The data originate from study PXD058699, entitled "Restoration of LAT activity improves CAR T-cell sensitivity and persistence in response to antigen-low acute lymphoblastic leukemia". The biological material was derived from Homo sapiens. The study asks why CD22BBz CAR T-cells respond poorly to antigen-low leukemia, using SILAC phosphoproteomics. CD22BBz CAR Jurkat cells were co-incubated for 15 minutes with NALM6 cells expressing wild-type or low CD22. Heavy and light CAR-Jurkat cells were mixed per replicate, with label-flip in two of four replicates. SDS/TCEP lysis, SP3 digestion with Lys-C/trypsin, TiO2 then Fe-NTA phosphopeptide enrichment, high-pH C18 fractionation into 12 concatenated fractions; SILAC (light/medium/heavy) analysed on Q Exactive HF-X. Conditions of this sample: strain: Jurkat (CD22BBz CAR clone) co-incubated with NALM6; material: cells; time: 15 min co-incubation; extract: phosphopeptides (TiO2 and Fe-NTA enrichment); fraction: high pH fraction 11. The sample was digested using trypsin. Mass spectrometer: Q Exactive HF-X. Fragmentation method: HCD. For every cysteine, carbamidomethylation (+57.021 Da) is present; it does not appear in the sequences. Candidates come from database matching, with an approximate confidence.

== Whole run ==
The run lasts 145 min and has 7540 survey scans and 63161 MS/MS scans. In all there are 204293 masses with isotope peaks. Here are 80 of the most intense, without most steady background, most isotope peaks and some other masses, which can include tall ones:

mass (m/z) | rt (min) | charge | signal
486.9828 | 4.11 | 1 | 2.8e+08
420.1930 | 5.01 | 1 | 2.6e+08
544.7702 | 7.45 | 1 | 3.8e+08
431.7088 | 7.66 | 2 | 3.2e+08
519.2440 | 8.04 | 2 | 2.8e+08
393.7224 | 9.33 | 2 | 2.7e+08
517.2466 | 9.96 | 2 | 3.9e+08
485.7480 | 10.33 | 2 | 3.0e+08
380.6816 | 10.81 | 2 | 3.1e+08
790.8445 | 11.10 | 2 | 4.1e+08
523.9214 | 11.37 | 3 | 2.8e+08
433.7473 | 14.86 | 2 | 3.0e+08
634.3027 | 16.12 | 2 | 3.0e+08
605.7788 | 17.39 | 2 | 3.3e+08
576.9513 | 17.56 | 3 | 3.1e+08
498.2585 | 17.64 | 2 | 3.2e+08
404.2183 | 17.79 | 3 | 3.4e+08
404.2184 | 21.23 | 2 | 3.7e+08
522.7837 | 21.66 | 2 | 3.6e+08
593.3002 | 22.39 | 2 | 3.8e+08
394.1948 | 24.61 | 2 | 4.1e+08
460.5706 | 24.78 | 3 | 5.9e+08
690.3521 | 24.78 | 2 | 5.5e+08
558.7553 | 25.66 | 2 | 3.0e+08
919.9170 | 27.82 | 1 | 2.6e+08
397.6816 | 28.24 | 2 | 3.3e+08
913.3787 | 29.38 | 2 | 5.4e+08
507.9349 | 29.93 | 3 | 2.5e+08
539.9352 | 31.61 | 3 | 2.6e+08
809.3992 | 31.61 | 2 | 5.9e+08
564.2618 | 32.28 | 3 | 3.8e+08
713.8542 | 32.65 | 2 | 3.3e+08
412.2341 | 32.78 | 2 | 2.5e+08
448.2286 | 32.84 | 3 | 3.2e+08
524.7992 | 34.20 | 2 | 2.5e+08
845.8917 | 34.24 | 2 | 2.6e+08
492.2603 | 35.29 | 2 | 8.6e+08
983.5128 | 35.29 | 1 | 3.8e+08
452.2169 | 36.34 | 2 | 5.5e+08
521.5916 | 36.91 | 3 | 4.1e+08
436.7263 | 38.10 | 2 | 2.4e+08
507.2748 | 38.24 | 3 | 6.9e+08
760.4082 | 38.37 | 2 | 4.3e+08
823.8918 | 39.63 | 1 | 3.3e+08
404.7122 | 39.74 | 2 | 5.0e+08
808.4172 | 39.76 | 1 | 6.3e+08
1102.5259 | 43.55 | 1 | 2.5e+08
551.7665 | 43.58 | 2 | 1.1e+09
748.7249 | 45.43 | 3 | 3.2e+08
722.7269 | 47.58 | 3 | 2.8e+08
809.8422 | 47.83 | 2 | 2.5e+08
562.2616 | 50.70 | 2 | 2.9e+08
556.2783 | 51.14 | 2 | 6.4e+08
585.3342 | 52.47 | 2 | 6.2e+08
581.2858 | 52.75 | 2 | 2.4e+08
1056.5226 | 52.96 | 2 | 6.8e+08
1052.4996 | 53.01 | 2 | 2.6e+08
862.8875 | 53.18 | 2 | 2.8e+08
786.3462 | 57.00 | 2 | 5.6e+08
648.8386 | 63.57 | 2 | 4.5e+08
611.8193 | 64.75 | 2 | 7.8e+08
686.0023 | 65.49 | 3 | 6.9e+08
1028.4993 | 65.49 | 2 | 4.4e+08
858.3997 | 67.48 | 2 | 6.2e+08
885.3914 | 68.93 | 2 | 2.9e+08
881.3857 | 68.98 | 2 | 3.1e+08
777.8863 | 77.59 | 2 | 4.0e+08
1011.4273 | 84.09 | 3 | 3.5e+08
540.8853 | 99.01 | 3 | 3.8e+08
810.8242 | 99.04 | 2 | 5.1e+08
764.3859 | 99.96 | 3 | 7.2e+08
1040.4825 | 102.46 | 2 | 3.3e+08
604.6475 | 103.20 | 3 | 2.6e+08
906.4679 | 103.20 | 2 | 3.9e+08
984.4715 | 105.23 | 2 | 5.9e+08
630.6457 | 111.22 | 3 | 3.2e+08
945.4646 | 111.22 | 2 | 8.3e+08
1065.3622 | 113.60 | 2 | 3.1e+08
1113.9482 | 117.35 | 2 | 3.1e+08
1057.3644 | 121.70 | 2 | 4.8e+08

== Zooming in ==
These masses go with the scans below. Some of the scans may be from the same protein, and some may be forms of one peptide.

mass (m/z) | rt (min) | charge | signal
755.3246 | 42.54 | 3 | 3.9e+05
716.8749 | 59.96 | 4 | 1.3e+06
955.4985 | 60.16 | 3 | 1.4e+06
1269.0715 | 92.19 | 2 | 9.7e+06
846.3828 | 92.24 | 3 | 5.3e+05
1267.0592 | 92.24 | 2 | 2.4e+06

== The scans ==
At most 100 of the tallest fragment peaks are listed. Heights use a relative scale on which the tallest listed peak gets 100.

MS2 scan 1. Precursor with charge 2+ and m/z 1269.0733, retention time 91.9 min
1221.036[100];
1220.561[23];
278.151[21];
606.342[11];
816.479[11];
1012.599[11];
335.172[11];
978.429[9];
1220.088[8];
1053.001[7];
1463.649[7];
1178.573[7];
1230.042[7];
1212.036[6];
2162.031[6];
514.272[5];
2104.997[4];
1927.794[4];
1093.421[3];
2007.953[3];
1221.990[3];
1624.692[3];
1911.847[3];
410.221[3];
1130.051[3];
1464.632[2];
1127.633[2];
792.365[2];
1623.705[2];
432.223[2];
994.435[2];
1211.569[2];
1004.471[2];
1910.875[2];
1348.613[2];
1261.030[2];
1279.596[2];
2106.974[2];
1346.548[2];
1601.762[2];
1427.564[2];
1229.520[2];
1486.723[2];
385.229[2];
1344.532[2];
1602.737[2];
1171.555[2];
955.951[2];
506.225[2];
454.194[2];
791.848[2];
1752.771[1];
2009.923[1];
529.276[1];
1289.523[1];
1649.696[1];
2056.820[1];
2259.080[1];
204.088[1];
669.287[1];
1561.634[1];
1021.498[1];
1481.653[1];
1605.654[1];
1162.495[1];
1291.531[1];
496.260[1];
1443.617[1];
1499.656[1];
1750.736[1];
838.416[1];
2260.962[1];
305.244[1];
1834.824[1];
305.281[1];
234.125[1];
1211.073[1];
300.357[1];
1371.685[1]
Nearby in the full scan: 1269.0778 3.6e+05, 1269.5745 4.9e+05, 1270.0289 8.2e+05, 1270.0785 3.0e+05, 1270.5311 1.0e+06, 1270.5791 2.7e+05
Fragment assignments:
ion	m/z
b(3)-H3PO4	278.15
b(4)-H3PO4	335.17
y(4)	410.22
b(5)-H3PO4	432.22
b(6)-H3PO4	529.28
y(6)	606.34
y(15)-H2O++	792.37
y(8)	816.48
b(9)-H3PO4	838.42
y(18)++	955.95
y(19)++	1004.47
y(10)	1012.60
y(20)++	1053.00
y(11)	1127.63
y(22)++	1130.05
y(23)++	1178.57
precursor-H3PO4++	1220.09
y(13)	1371.69
b(14)-H3PO4	1427.56
y(14)	1486.72
y(15)	1601.76
b(16)-H3PO4	1623.71
y(18)	1910.88
y(19)	2007.95
y(20)	2105.00
y(21)	2162.03
y(22)	2259.08
Rank 1: T(+79.97)PPGPPPPDDDEDDPVPLPVSGDK(+4.03)
Probability correct: 0.99
From: Protein virilizer homolog (VIRMA, Q69YN4)

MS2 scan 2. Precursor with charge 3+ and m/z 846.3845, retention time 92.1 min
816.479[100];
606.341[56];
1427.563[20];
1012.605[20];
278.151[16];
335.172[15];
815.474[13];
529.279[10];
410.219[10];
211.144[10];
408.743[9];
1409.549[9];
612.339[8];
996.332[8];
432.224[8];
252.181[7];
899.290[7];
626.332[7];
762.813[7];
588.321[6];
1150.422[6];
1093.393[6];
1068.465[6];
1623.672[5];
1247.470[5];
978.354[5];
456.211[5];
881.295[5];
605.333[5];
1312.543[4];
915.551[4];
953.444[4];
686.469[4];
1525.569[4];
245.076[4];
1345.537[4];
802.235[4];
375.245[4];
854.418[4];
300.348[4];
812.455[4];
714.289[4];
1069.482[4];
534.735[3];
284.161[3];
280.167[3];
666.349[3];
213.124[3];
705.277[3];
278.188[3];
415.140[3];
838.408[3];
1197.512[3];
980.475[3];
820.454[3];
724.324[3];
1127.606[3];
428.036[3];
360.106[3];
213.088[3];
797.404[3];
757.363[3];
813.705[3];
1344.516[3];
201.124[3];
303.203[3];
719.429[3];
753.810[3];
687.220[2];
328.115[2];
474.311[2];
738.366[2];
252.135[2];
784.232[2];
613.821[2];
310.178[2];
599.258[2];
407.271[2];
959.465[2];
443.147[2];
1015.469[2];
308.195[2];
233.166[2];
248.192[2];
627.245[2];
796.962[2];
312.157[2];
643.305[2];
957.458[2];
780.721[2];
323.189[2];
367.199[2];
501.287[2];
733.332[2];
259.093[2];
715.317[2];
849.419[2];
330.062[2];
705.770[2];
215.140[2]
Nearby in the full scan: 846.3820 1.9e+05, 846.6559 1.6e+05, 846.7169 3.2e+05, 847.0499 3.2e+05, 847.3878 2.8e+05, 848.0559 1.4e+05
Same neutral mass as scan 1, at another charge and at about the same time. Shared peaks include scan 1's y(4), y(6), y(8) and y(10).
Fragment assignments:
ion	m/z
int PL	211.14
int PD	213.09
int DE	245.08
int PPG	252.14
b(3)-H3PO4	278.15
int PVS	284.16
int PLP	308.20
int DPV	312.16
y(3)	323.19
int PDD	328.12
b(4)-H3PO4	335.17
int DDE	360.11
y(8)++	408.74
y(4)	410.22
b(4)-H2O	415.14
b(5)-H3PO4	432.22
int PVSGD	456.21
b(6)-H3PO4	529.28
y(6)-H2O	588.32
a(6)	599.26
y(6)	606.34
b(7)-H3PO4	626.33
b(6)	627.25
y(7)	719.43
y(8)	816.48
b(9)-H3PO4	838.41
y(9)	915.55
b(10)-H3PO4	953.44
y(10)	1012.61
b(11)-H3PO4	1068.47
y(11)	1127.61
b(12)-H3PO4	1197.51
b(13)-H3PO4	1312.54
b(14)-H3PO4	1427.56
b(16)-H3PO4	1623.67
Rank 1: T(+79.97)PPGPPPPDDDEDDPVPLPVSGDK(+4.03)
Probability correct: 0.99
From: Protein virilizer homolog (VIRMA, Q69YN4)

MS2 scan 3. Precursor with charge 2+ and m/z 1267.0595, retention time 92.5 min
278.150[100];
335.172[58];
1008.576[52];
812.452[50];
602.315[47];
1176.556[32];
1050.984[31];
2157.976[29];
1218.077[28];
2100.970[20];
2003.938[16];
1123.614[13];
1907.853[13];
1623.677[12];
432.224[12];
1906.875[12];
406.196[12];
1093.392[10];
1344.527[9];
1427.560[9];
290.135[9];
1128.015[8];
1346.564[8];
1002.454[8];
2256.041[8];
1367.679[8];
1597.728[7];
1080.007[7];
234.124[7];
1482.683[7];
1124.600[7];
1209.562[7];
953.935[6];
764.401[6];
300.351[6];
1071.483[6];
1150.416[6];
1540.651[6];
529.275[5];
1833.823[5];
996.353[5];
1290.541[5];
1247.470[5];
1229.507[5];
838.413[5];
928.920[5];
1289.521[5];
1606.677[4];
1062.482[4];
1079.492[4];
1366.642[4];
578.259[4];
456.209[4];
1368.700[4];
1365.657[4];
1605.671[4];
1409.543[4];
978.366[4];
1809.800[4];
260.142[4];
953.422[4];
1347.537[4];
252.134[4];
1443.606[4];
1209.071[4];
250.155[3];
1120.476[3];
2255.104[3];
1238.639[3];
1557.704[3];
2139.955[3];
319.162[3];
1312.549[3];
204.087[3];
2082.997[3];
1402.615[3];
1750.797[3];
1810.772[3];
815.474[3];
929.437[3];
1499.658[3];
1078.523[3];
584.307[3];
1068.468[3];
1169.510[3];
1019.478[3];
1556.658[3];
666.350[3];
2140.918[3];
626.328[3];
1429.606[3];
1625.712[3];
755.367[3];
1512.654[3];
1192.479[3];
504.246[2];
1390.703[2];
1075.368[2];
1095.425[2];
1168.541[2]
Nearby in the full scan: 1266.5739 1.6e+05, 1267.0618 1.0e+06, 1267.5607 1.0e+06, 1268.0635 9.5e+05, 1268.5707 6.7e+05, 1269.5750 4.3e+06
Against scan 2, this peptide measures about 4.03 Da lighter. Shifted by that mass: that scan's y(3) to 319.16, y(4) to 406.20, y(6) to 602.32, y(8) to 812.45, y(10) to 1008.58.
Fragment assignments:
ion	m/z
int PPG	252.13
b(3)-H3PO4	278.15
y(3)	319.16
b(4)-H3PO4	335.17
y(4)	406.20
b(5)-H3PO4	432.22
int PVSGD	456.21
int PPPPD	504.25
b(6)-H3PO4	529.28
y(6)-H2O	584.31
y(6)	602.32
b(7)-H3PO4	626.33
y(8)	812.45
b(9)-H3PO4	838.41
b(10)-H3PO4	953.42
y(18)++	953.94
y(19)++	1002.45
y(10)	1008.58
y(20)++	1050.98
b(11)-H3PO4	1068.47
y(21)++	1079.49
y(11)	1123.61
y(22)++	1128.02
y(23)++	1176.56
precursor-H3PO4++	1218.08
y(12)	1238.64
b(13)-H3PO4	1312.55
y(13)	1367.68
b(14)-H3PO4	1427.56
y(14)	1482.68
y(15)	1597.73
b(16)-H3PO4	1623.68
y(17)	1809.80
b(18)-H3PO4	1833.82
y(18)	1906.88
y(19)	2003.94
y(20)	2100.97
y(21)-H2O	2139.96
y(21)-NH3	2140.92
y(21)	2157.98
Rank 1: T(+79.97)PPGPPPPDDDEDDPVPLPVSGDK
Probability correct: 0.99
From: Protein virilizer homolog (VIRMA, Q69YN4)

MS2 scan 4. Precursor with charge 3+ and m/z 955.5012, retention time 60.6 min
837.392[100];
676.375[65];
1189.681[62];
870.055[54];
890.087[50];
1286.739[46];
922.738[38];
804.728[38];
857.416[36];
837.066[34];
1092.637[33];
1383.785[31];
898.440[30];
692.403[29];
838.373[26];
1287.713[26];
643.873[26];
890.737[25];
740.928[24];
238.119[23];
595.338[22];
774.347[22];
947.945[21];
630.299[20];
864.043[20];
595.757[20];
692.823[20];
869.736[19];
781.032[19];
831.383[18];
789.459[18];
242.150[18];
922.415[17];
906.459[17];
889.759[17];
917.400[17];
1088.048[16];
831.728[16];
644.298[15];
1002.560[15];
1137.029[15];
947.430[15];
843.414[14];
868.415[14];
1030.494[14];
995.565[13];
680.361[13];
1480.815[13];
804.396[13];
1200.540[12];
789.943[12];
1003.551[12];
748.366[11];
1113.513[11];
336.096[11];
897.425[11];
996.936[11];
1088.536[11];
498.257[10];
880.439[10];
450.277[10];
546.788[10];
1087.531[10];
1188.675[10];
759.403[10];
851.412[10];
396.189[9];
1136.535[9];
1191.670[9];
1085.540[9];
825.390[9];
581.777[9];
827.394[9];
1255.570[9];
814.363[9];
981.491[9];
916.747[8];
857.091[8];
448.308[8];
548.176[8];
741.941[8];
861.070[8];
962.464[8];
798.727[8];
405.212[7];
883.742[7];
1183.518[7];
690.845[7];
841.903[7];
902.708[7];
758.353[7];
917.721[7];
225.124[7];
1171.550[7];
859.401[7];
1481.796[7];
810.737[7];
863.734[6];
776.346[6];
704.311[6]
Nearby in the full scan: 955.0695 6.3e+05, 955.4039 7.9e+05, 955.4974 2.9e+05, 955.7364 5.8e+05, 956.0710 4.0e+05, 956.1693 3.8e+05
Fragment assignments:
ion	m/z
y(4)	448.31
b(9)-H3PO4++	498.26
b(10)-H3PO4++	546.79
y(11)++	595.34
b(10)++	595.76
y(12)++	643.87
b(11)++	644.30
y(13)++	692.40
b(12)++	692.82
y(14)++	740.93
y(15)++	789.46
b(8)-H3PO4	898.44
y(9)	995.57
b(20)-H2O++	1087.53
y(10)	1092.64
b(21)-NH3++	1136.54
b(21)-NH3++ 13C	1137.03
y(11)	1189.68
y(12)	1286.74
y(13)	1383.79
Rank 1: VISHDR(+6.02)DS(+79.97)PPPPPPPPPPPQPQPSLK(+4.03)
Probability correct: 0.75
Other contenders: VIS(+79.97)HDR(+6.02)DSPPPPPPPPPPPQPQPSLK(+4.03) 0.15
The site of the modification is ambiguous.
From: Protein virilizer homolog (VIRMA, Q69YN4)

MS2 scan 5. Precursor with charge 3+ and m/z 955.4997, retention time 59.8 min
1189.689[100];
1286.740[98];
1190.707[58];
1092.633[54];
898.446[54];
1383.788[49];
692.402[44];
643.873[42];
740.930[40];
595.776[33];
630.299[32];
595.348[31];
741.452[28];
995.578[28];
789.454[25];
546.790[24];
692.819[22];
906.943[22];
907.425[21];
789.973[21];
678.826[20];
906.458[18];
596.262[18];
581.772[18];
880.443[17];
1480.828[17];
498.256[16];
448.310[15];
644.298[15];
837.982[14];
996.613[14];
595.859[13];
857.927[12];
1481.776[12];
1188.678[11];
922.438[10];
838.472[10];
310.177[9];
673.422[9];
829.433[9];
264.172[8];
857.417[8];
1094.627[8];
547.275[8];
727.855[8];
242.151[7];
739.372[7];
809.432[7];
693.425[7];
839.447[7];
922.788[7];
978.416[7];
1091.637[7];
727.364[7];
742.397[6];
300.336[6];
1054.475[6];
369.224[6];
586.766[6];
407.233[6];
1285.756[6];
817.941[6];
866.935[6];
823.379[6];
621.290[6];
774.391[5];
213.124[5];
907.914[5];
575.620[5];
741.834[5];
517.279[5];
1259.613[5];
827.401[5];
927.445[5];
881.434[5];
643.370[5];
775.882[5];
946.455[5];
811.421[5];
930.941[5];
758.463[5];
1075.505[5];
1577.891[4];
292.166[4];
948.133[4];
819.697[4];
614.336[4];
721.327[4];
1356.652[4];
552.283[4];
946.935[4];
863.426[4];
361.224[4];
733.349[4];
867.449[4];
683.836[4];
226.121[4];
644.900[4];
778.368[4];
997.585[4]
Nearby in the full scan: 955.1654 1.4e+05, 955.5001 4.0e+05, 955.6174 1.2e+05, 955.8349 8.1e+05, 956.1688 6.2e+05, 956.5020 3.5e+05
Fragment assignments:
ion	m/z
int PQ	226.12
int PPP	292.17
y(4)	448.31
b(9)-H3PO4++	498.26
int PPPPQ	517.28
b(10)-H3PO4++	546.79
b(5)	552.28
b(10)-H2O++	586.77
y(11)++	595.35
b(10)++	595.78
y(12)++	643.87
b(11)++	644.30
y(6)	673.42
y(13)++	692.40
b(12)++	692.82
y(14)++	740.93
y(15)++	789.45
b(7)-H2O	811.42
b(7)	829.43
y(16)++	837.98
b(8)-H3PO4	898.45
b(8)-H2O	978.42
y(9)	995.58
y(10)	1092.63
y(11)	1189.69
y(12)	1286.74
y(13)	1383.79
y(14)	1480.83
y(15)	1577.89
Rank 1: VISHDR(+6.02)DS(+79.97)PPPPPPPPPPPQPQPSLK(+4.03)
Probability correct: 0.90
Other contenders: VIS(+79.97)HDR(+6.02)DSPPPPPPPPPPPQPQPSLK(+4.03) 0.05
The site of the modification is ambiguous.
From: Protein virilizer homolog (VIRMA, Q69YN4)

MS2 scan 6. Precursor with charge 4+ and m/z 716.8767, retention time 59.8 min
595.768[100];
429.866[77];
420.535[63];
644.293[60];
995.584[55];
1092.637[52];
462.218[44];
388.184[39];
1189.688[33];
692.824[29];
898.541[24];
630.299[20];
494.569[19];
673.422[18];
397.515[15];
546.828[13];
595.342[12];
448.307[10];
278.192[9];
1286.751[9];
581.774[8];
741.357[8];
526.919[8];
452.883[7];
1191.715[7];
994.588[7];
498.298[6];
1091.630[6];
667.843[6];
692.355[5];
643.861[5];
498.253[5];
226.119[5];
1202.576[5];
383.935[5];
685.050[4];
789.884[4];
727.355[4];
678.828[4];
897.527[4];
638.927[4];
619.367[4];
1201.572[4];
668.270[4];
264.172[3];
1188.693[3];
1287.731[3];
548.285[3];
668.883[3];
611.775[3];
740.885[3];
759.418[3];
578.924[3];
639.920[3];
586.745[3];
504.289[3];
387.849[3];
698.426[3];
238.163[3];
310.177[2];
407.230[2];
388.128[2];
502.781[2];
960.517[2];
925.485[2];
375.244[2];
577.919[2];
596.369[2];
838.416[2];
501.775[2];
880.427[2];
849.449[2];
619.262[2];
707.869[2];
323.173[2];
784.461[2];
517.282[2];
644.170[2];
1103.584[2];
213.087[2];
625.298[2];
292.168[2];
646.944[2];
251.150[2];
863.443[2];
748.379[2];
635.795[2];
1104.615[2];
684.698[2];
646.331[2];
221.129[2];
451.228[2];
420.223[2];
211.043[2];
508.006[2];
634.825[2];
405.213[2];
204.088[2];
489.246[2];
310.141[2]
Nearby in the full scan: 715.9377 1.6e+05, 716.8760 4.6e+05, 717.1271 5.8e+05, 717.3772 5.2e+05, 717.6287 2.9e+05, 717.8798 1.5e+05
Same neutral mass as scan 5, at another charge and at about the same time. Recurring here: scan 5's y(4), y(6), y(9), y(10), y(11), y(11)++, y(12) and y(12)++.
Fragment assignments:
ion	m/z
int PQ	226.12
int PPP	292.17
int PPQ	323.17
b(10)+++	397.52
int PPPQ	420.22
b(11)+++	429.87
y(4)	448.31
int PQPQ	451.23
b(12)+++	462.22
b(13)+++	494.57
b(9)-H3PO4++	498.25
y(9)++	498.30
b(14)+++	526.92
y(10)++	546.83
int PPQPQ	548.29
y(11)++	595.34
b(10)++	595.77
y(12)++	643.86
b(11)++	644.29
y(6)	673.42
b(13)-H3PO4++	692.36
b(12)++	692.82
b(14)-H3PO4++	740.89
b(13)++	741.36
y(7)-NH3	784.46
b(14)++	789.88
b(15)++	838.42
y(8)	898.54
y(9)	995.58
y(10)	1092.64
y(11)	1189.69
y(12)	1286.75
Rank 1: VISHDR(+6.02)DS(+79.97)PPPPPPPPPPPQPQPSLK(+4.03)
Probability correct: 0.80
Other contenders: VIS(+79.97)HDR(+6.02)DSPPPPPPPPPPPQPQPSLK(+4.03) 0.10
The site of the modification is ambiguous.
From: Protein virilizer homolog (VIRMA, Q69YN4)

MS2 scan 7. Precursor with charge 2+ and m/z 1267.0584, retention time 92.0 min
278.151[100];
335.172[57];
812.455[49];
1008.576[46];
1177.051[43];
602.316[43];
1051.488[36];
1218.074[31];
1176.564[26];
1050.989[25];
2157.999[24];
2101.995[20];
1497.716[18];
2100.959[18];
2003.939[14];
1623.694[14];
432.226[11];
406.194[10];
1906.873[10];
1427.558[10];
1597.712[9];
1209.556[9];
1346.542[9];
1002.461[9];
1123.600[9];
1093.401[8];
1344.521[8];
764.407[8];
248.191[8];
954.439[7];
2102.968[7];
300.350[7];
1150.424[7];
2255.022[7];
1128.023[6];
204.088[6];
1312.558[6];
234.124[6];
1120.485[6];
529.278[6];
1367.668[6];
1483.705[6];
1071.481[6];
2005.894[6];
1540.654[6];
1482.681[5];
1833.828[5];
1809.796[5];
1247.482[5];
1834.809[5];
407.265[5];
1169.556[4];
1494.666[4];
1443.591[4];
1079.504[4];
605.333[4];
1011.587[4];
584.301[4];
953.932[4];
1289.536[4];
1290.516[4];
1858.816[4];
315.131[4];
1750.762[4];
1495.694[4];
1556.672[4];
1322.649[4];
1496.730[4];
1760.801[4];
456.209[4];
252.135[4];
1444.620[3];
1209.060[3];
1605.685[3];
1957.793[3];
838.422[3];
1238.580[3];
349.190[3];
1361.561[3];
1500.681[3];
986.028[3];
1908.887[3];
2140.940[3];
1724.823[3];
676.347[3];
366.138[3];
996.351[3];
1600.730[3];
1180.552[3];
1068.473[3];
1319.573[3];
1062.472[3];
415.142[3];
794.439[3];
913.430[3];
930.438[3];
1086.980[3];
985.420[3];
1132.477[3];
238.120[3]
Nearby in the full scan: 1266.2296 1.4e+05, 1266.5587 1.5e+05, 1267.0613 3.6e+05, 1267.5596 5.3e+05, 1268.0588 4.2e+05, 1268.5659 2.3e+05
Same precursor as scan 3 and at about the same time. Shared peaks include that scan's y(19), y(19)++, y(20), y(20)++, y(21), y(21)++, y(22)++ and y(23)++.
Fragment assignments:
ion	m/z
int PPG	252.14
b(3)-H3PO4	278.15
b(4)-H3PO4	335.17
int PPGP	349.19
y(4)	406.19
int PVPL	407.27
b(4)-H2O	415.14
b(5)-H3PO4	432.23
int PVSGD	456.21
b(6)-H3PO4	529.28
y(6)-H2O	584.30
y(6)	602.32
y(8)-H2O	794.44
y(8)	812.46
b(9)-H3PO4	838.42
y(18)++	953.93
y(18)++ 13C	954.44
y(19)++	1002.46
y(10)	1008.58
y(20)++	1050.99
y(20)++ 13C	1051.49
b(11)-H3PO4	1068.47
y(21)++	1079.50
y(11)	1123.60
y(22)++	1128.02
y(23)++	1176.56
precursor-H3PO4++	1218.07
b(13)-H3PO4	1312.56
y(13)	1367.67
b(14)-H3PO4	1427.56
y(14)	1482.68
y(15)	1597.71
b(16)-H3PO4	1623.69
y(17)	1809.80
b(18)-H3PO4	1833.83
y(18)	1906.87
y(19)	2003.94
y(20)	2100.96
y(21)-NH3	2140.94
y(21)	2158.00
y(22)	2255.02
Rank 1: T(+79.97)PPGPPPPDDDEDDPVPLPVSGDK
Probability correct: 0.99
From: Protein virilizer homolog (VIRMA, Q69YN4)

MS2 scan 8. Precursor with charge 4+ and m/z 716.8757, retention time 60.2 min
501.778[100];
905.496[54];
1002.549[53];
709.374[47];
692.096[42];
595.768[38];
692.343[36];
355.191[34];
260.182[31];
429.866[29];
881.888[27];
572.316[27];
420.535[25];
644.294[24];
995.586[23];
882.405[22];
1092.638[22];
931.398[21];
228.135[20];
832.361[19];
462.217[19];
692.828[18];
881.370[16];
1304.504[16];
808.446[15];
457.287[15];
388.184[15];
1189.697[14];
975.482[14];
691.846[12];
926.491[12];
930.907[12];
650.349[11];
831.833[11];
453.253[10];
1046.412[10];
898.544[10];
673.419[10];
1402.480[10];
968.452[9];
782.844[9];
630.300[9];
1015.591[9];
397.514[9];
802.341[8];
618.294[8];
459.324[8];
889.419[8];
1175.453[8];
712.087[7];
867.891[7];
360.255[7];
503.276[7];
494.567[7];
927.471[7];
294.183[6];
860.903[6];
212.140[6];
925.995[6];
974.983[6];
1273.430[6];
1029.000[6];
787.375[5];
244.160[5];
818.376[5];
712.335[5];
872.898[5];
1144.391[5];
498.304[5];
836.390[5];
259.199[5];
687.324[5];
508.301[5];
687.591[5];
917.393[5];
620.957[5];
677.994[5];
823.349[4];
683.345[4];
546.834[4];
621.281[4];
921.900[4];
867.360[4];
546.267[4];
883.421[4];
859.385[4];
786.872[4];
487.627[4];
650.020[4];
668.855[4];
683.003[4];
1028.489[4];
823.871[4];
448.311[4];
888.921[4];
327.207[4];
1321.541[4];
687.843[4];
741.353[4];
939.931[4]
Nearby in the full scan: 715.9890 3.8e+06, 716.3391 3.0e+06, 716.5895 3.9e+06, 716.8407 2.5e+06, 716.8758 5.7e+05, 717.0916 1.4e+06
The same neutral mass as scan 5, in a different charge state and at about the same time. Shared peaks include scan 5's b(10)++, b(11)++, b(12)++, y(4), y(6), y(9), y(10) and y(11).
Fragment assignments:
ion	m/z
b(10)+++	397.51
b(11)+++	429.87
y(4)	448.31
b(12)+++	462.22
b(13)+++	494.57
y(9)++	498.30
b(10)++	595.77
b(11)++	644.29
y(6)	673.42
b(12)++	692.83
b(13)++	741.35
y(8)	898.54
b(18)-H2O++	974.98
b(18)-NH3++	975.48
y(9)	995.59
y(10)	1092.64
y(11)	1189.70
Rank 1: VISHDR(+6.02)DS(+79.97)PPPPPPPPPPPQPQPSLK(+4.03)
Probability correct: 0.55
Other contenders: VIS(+79.97)HDR(+6.02)DSPPPPPPPPPPPQPQPSLK(+4.03) 0.05
The site of the modification is ambiguous.
From: Protein virilizer homolog (VIRMA, Q69YN4), if the peptide is right

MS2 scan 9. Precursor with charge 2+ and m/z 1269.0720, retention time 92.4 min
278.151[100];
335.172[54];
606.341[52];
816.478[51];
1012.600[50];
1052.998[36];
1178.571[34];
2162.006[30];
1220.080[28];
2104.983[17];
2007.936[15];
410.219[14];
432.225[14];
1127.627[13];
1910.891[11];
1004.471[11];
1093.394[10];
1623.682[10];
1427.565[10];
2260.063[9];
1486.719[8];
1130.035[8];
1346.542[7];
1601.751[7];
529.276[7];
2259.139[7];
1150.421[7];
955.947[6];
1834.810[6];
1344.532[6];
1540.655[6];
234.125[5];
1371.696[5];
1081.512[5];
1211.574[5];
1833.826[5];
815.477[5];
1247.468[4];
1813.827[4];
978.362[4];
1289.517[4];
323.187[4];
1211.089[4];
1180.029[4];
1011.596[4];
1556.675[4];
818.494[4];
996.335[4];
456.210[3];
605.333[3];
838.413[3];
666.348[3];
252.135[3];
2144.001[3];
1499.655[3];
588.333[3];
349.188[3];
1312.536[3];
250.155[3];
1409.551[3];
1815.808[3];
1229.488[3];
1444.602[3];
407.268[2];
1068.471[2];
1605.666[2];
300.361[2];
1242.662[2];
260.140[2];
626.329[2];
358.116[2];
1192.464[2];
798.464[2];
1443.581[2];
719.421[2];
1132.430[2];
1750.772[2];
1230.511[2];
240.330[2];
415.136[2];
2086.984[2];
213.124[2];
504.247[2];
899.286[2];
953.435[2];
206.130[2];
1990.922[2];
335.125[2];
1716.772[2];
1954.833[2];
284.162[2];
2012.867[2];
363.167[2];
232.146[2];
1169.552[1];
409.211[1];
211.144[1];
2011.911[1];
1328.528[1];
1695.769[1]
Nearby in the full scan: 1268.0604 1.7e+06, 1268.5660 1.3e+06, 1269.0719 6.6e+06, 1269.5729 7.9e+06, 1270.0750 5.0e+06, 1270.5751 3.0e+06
The same neutral mass as scan 2, in a different charge state and at about the same time. The peaks in common include that scan's y(3), y(4), y(6), y(7), y(8), y(10) and y(11).
Fragment assignments:
ion	m/z
int PL	211.14
int PPG	252.14
b(3)-H3PO4	278.15
int PVS	284.16
y(3)	323.19
b(4)-H3PO4	335.17
int PPGP	349.19
b(3)-H2O	358.12
int PVPL	407.27
int DPVP	409.21
y(4)	410.22
b(4)-H2O	415.14
b(5)-H3PO4	432.23
int PVSGD	456.21
int PPPPD	504.25
b(6)-H3PO4	529.28
y(6)-H2O	588.33
y(6)	606.34
b(7)-H3PO4	626.33
y(7)	719.42
y(8)-H2O	798.46
y(8)	816.48
b(9)-H3PO4	838.41
b(10)-H3PO4	953.44
y(18)++	955.95
y(19)++	1004.47
y(10)	1012.60
y(20)++	1053.00
b(11)-H3PO4	1068.47
y(21)++	1081.51
y(11)	1127.63
y(22)++	1130.04
y(23)-H2O++	1169.55
y(23)++	1178.57
precursor-H3PO4++	1220.08
y(12)	1242.66
b(13)-H3PO4	1312.54
y(13)	1371.70
b(14)-H3PO4	1427.57
y(14)	1486.72
y(15)	1601.75
b(16)-H3PO4	1623.68
y(16)	1716.77
y(17)	1813.83
b(18)-H3PO4	1833.83
y(18)	1910.89
y(19)-NH3	1990.92
y(19)	2007.94
y(20)-H2O	2086.98
y(20)	2104.98
y(21)-H2O	2144.00
y(21)	2162.01
Rank 1: T(+79.97)PPGPPPPDDDEDDPVPLPVSGDK(+4.03)
Probability correct: 0.99
From: Protein virilizer homolog (VIRMA, Q69YN4)

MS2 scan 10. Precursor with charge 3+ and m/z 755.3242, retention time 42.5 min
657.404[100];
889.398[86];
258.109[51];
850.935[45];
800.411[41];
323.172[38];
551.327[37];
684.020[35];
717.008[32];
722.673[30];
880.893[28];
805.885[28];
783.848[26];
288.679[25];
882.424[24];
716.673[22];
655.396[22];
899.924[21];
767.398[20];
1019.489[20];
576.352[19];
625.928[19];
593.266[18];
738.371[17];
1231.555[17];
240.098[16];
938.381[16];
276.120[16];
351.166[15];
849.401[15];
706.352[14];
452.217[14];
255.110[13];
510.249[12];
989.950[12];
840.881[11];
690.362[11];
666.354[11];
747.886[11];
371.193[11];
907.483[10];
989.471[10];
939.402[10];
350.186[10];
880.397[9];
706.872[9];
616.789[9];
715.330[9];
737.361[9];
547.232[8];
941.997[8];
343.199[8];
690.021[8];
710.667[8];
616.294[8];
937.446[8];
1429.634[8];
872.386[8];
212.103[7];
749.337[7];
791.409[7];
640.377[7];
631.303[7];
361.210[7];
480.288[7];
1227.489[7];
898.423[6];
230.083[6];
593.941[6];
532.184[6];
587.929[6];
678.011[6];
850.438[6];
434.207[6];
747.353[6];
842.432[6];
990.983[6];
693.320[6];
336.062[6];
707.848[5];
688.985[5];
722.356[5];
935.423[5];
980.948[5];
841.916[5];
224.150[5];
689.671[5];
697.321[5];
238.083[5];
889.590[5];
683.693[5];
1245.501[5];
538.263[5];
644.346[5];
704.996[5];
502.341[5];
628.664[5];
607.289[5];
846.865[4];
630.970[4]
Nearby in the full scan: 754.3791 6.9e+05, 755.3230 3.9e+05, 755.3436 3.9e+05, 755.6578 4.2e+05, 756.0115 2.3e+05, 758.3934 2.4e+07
Fragment assignments:
ion	m/z
b(3)-H2O	258.11
b(3)	276.12
b(4)-H2O	371.19
y(4)	480.29
y(9)++	510.25
y(5)	551.33
y(11)-H2O++	607.29
y(11)++	616.29
y(6)	666.35
y(13)-H3PO4++	715.33
precursor-H3PO4+++	722.67
b(7)	737.36
y(7)	767.40
y(14)-H3PO4++	783.85
y(15)-H3PO4++	840.88
y(8)	882.42
y(16)-H3PO4++	889.40
b(9)-H3PO4	935.42
y(16)++	938.38
y(18)-H3PO4++	989.47
y(9)	1019.49
b(11)-H2O	1227.49
y(11)	1231.56
b(11)	1245.50
y(13)-H3PO4	1429.63
Rank 1: TSSLPNHS(+79.97)EPDHDTDAGLER(+6.02)
Probability correct: 0.99
From: Protein virilizer homolog (VIRMA, Q69YN4)

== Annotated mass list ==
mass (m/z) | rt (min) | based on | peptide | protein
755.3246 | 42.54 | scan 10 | TSSLPNHS(+79.97)EPDHDTDAGLER(+6.02) | VIRMA
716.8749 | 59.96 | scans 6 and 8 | VISHDR(+6.02)DS(+79.97)PPPPPPPPPPPQPQPSLK(+4.03) (site uncertain) | VIRMA
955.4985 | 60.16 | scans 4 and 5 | VISHDR(+6.02)DS(+79.97)PPPPPPPPPPPQPQPSLK(+4.03) (site uncertain) | VIRMA
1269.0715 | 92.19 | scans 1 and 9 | T(+79.97)PPGPPPPDDDEDDPVPLPVSGDK(+4.03) | VIRMA
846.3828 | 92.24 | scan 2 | T(+79.97)PPGPPPPDDDEDDPVPLPVSGDK(+4.03) | VIRMA
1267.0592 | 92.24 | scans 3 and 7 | T(+79.97)PPGPPPPDDDEDDPVPLPVSGDK | VIRMA

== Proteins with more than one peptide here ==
- Scans 1, 2, 3, 4, 5, 6, 7, 9 and 10: 3 peptides of Protein virilizer homolog (VIRMA, Q69YN4). These scans cover residues 131-156, 184-207 and 577-596 of its 1812 residues. Scan 8 may belong here too.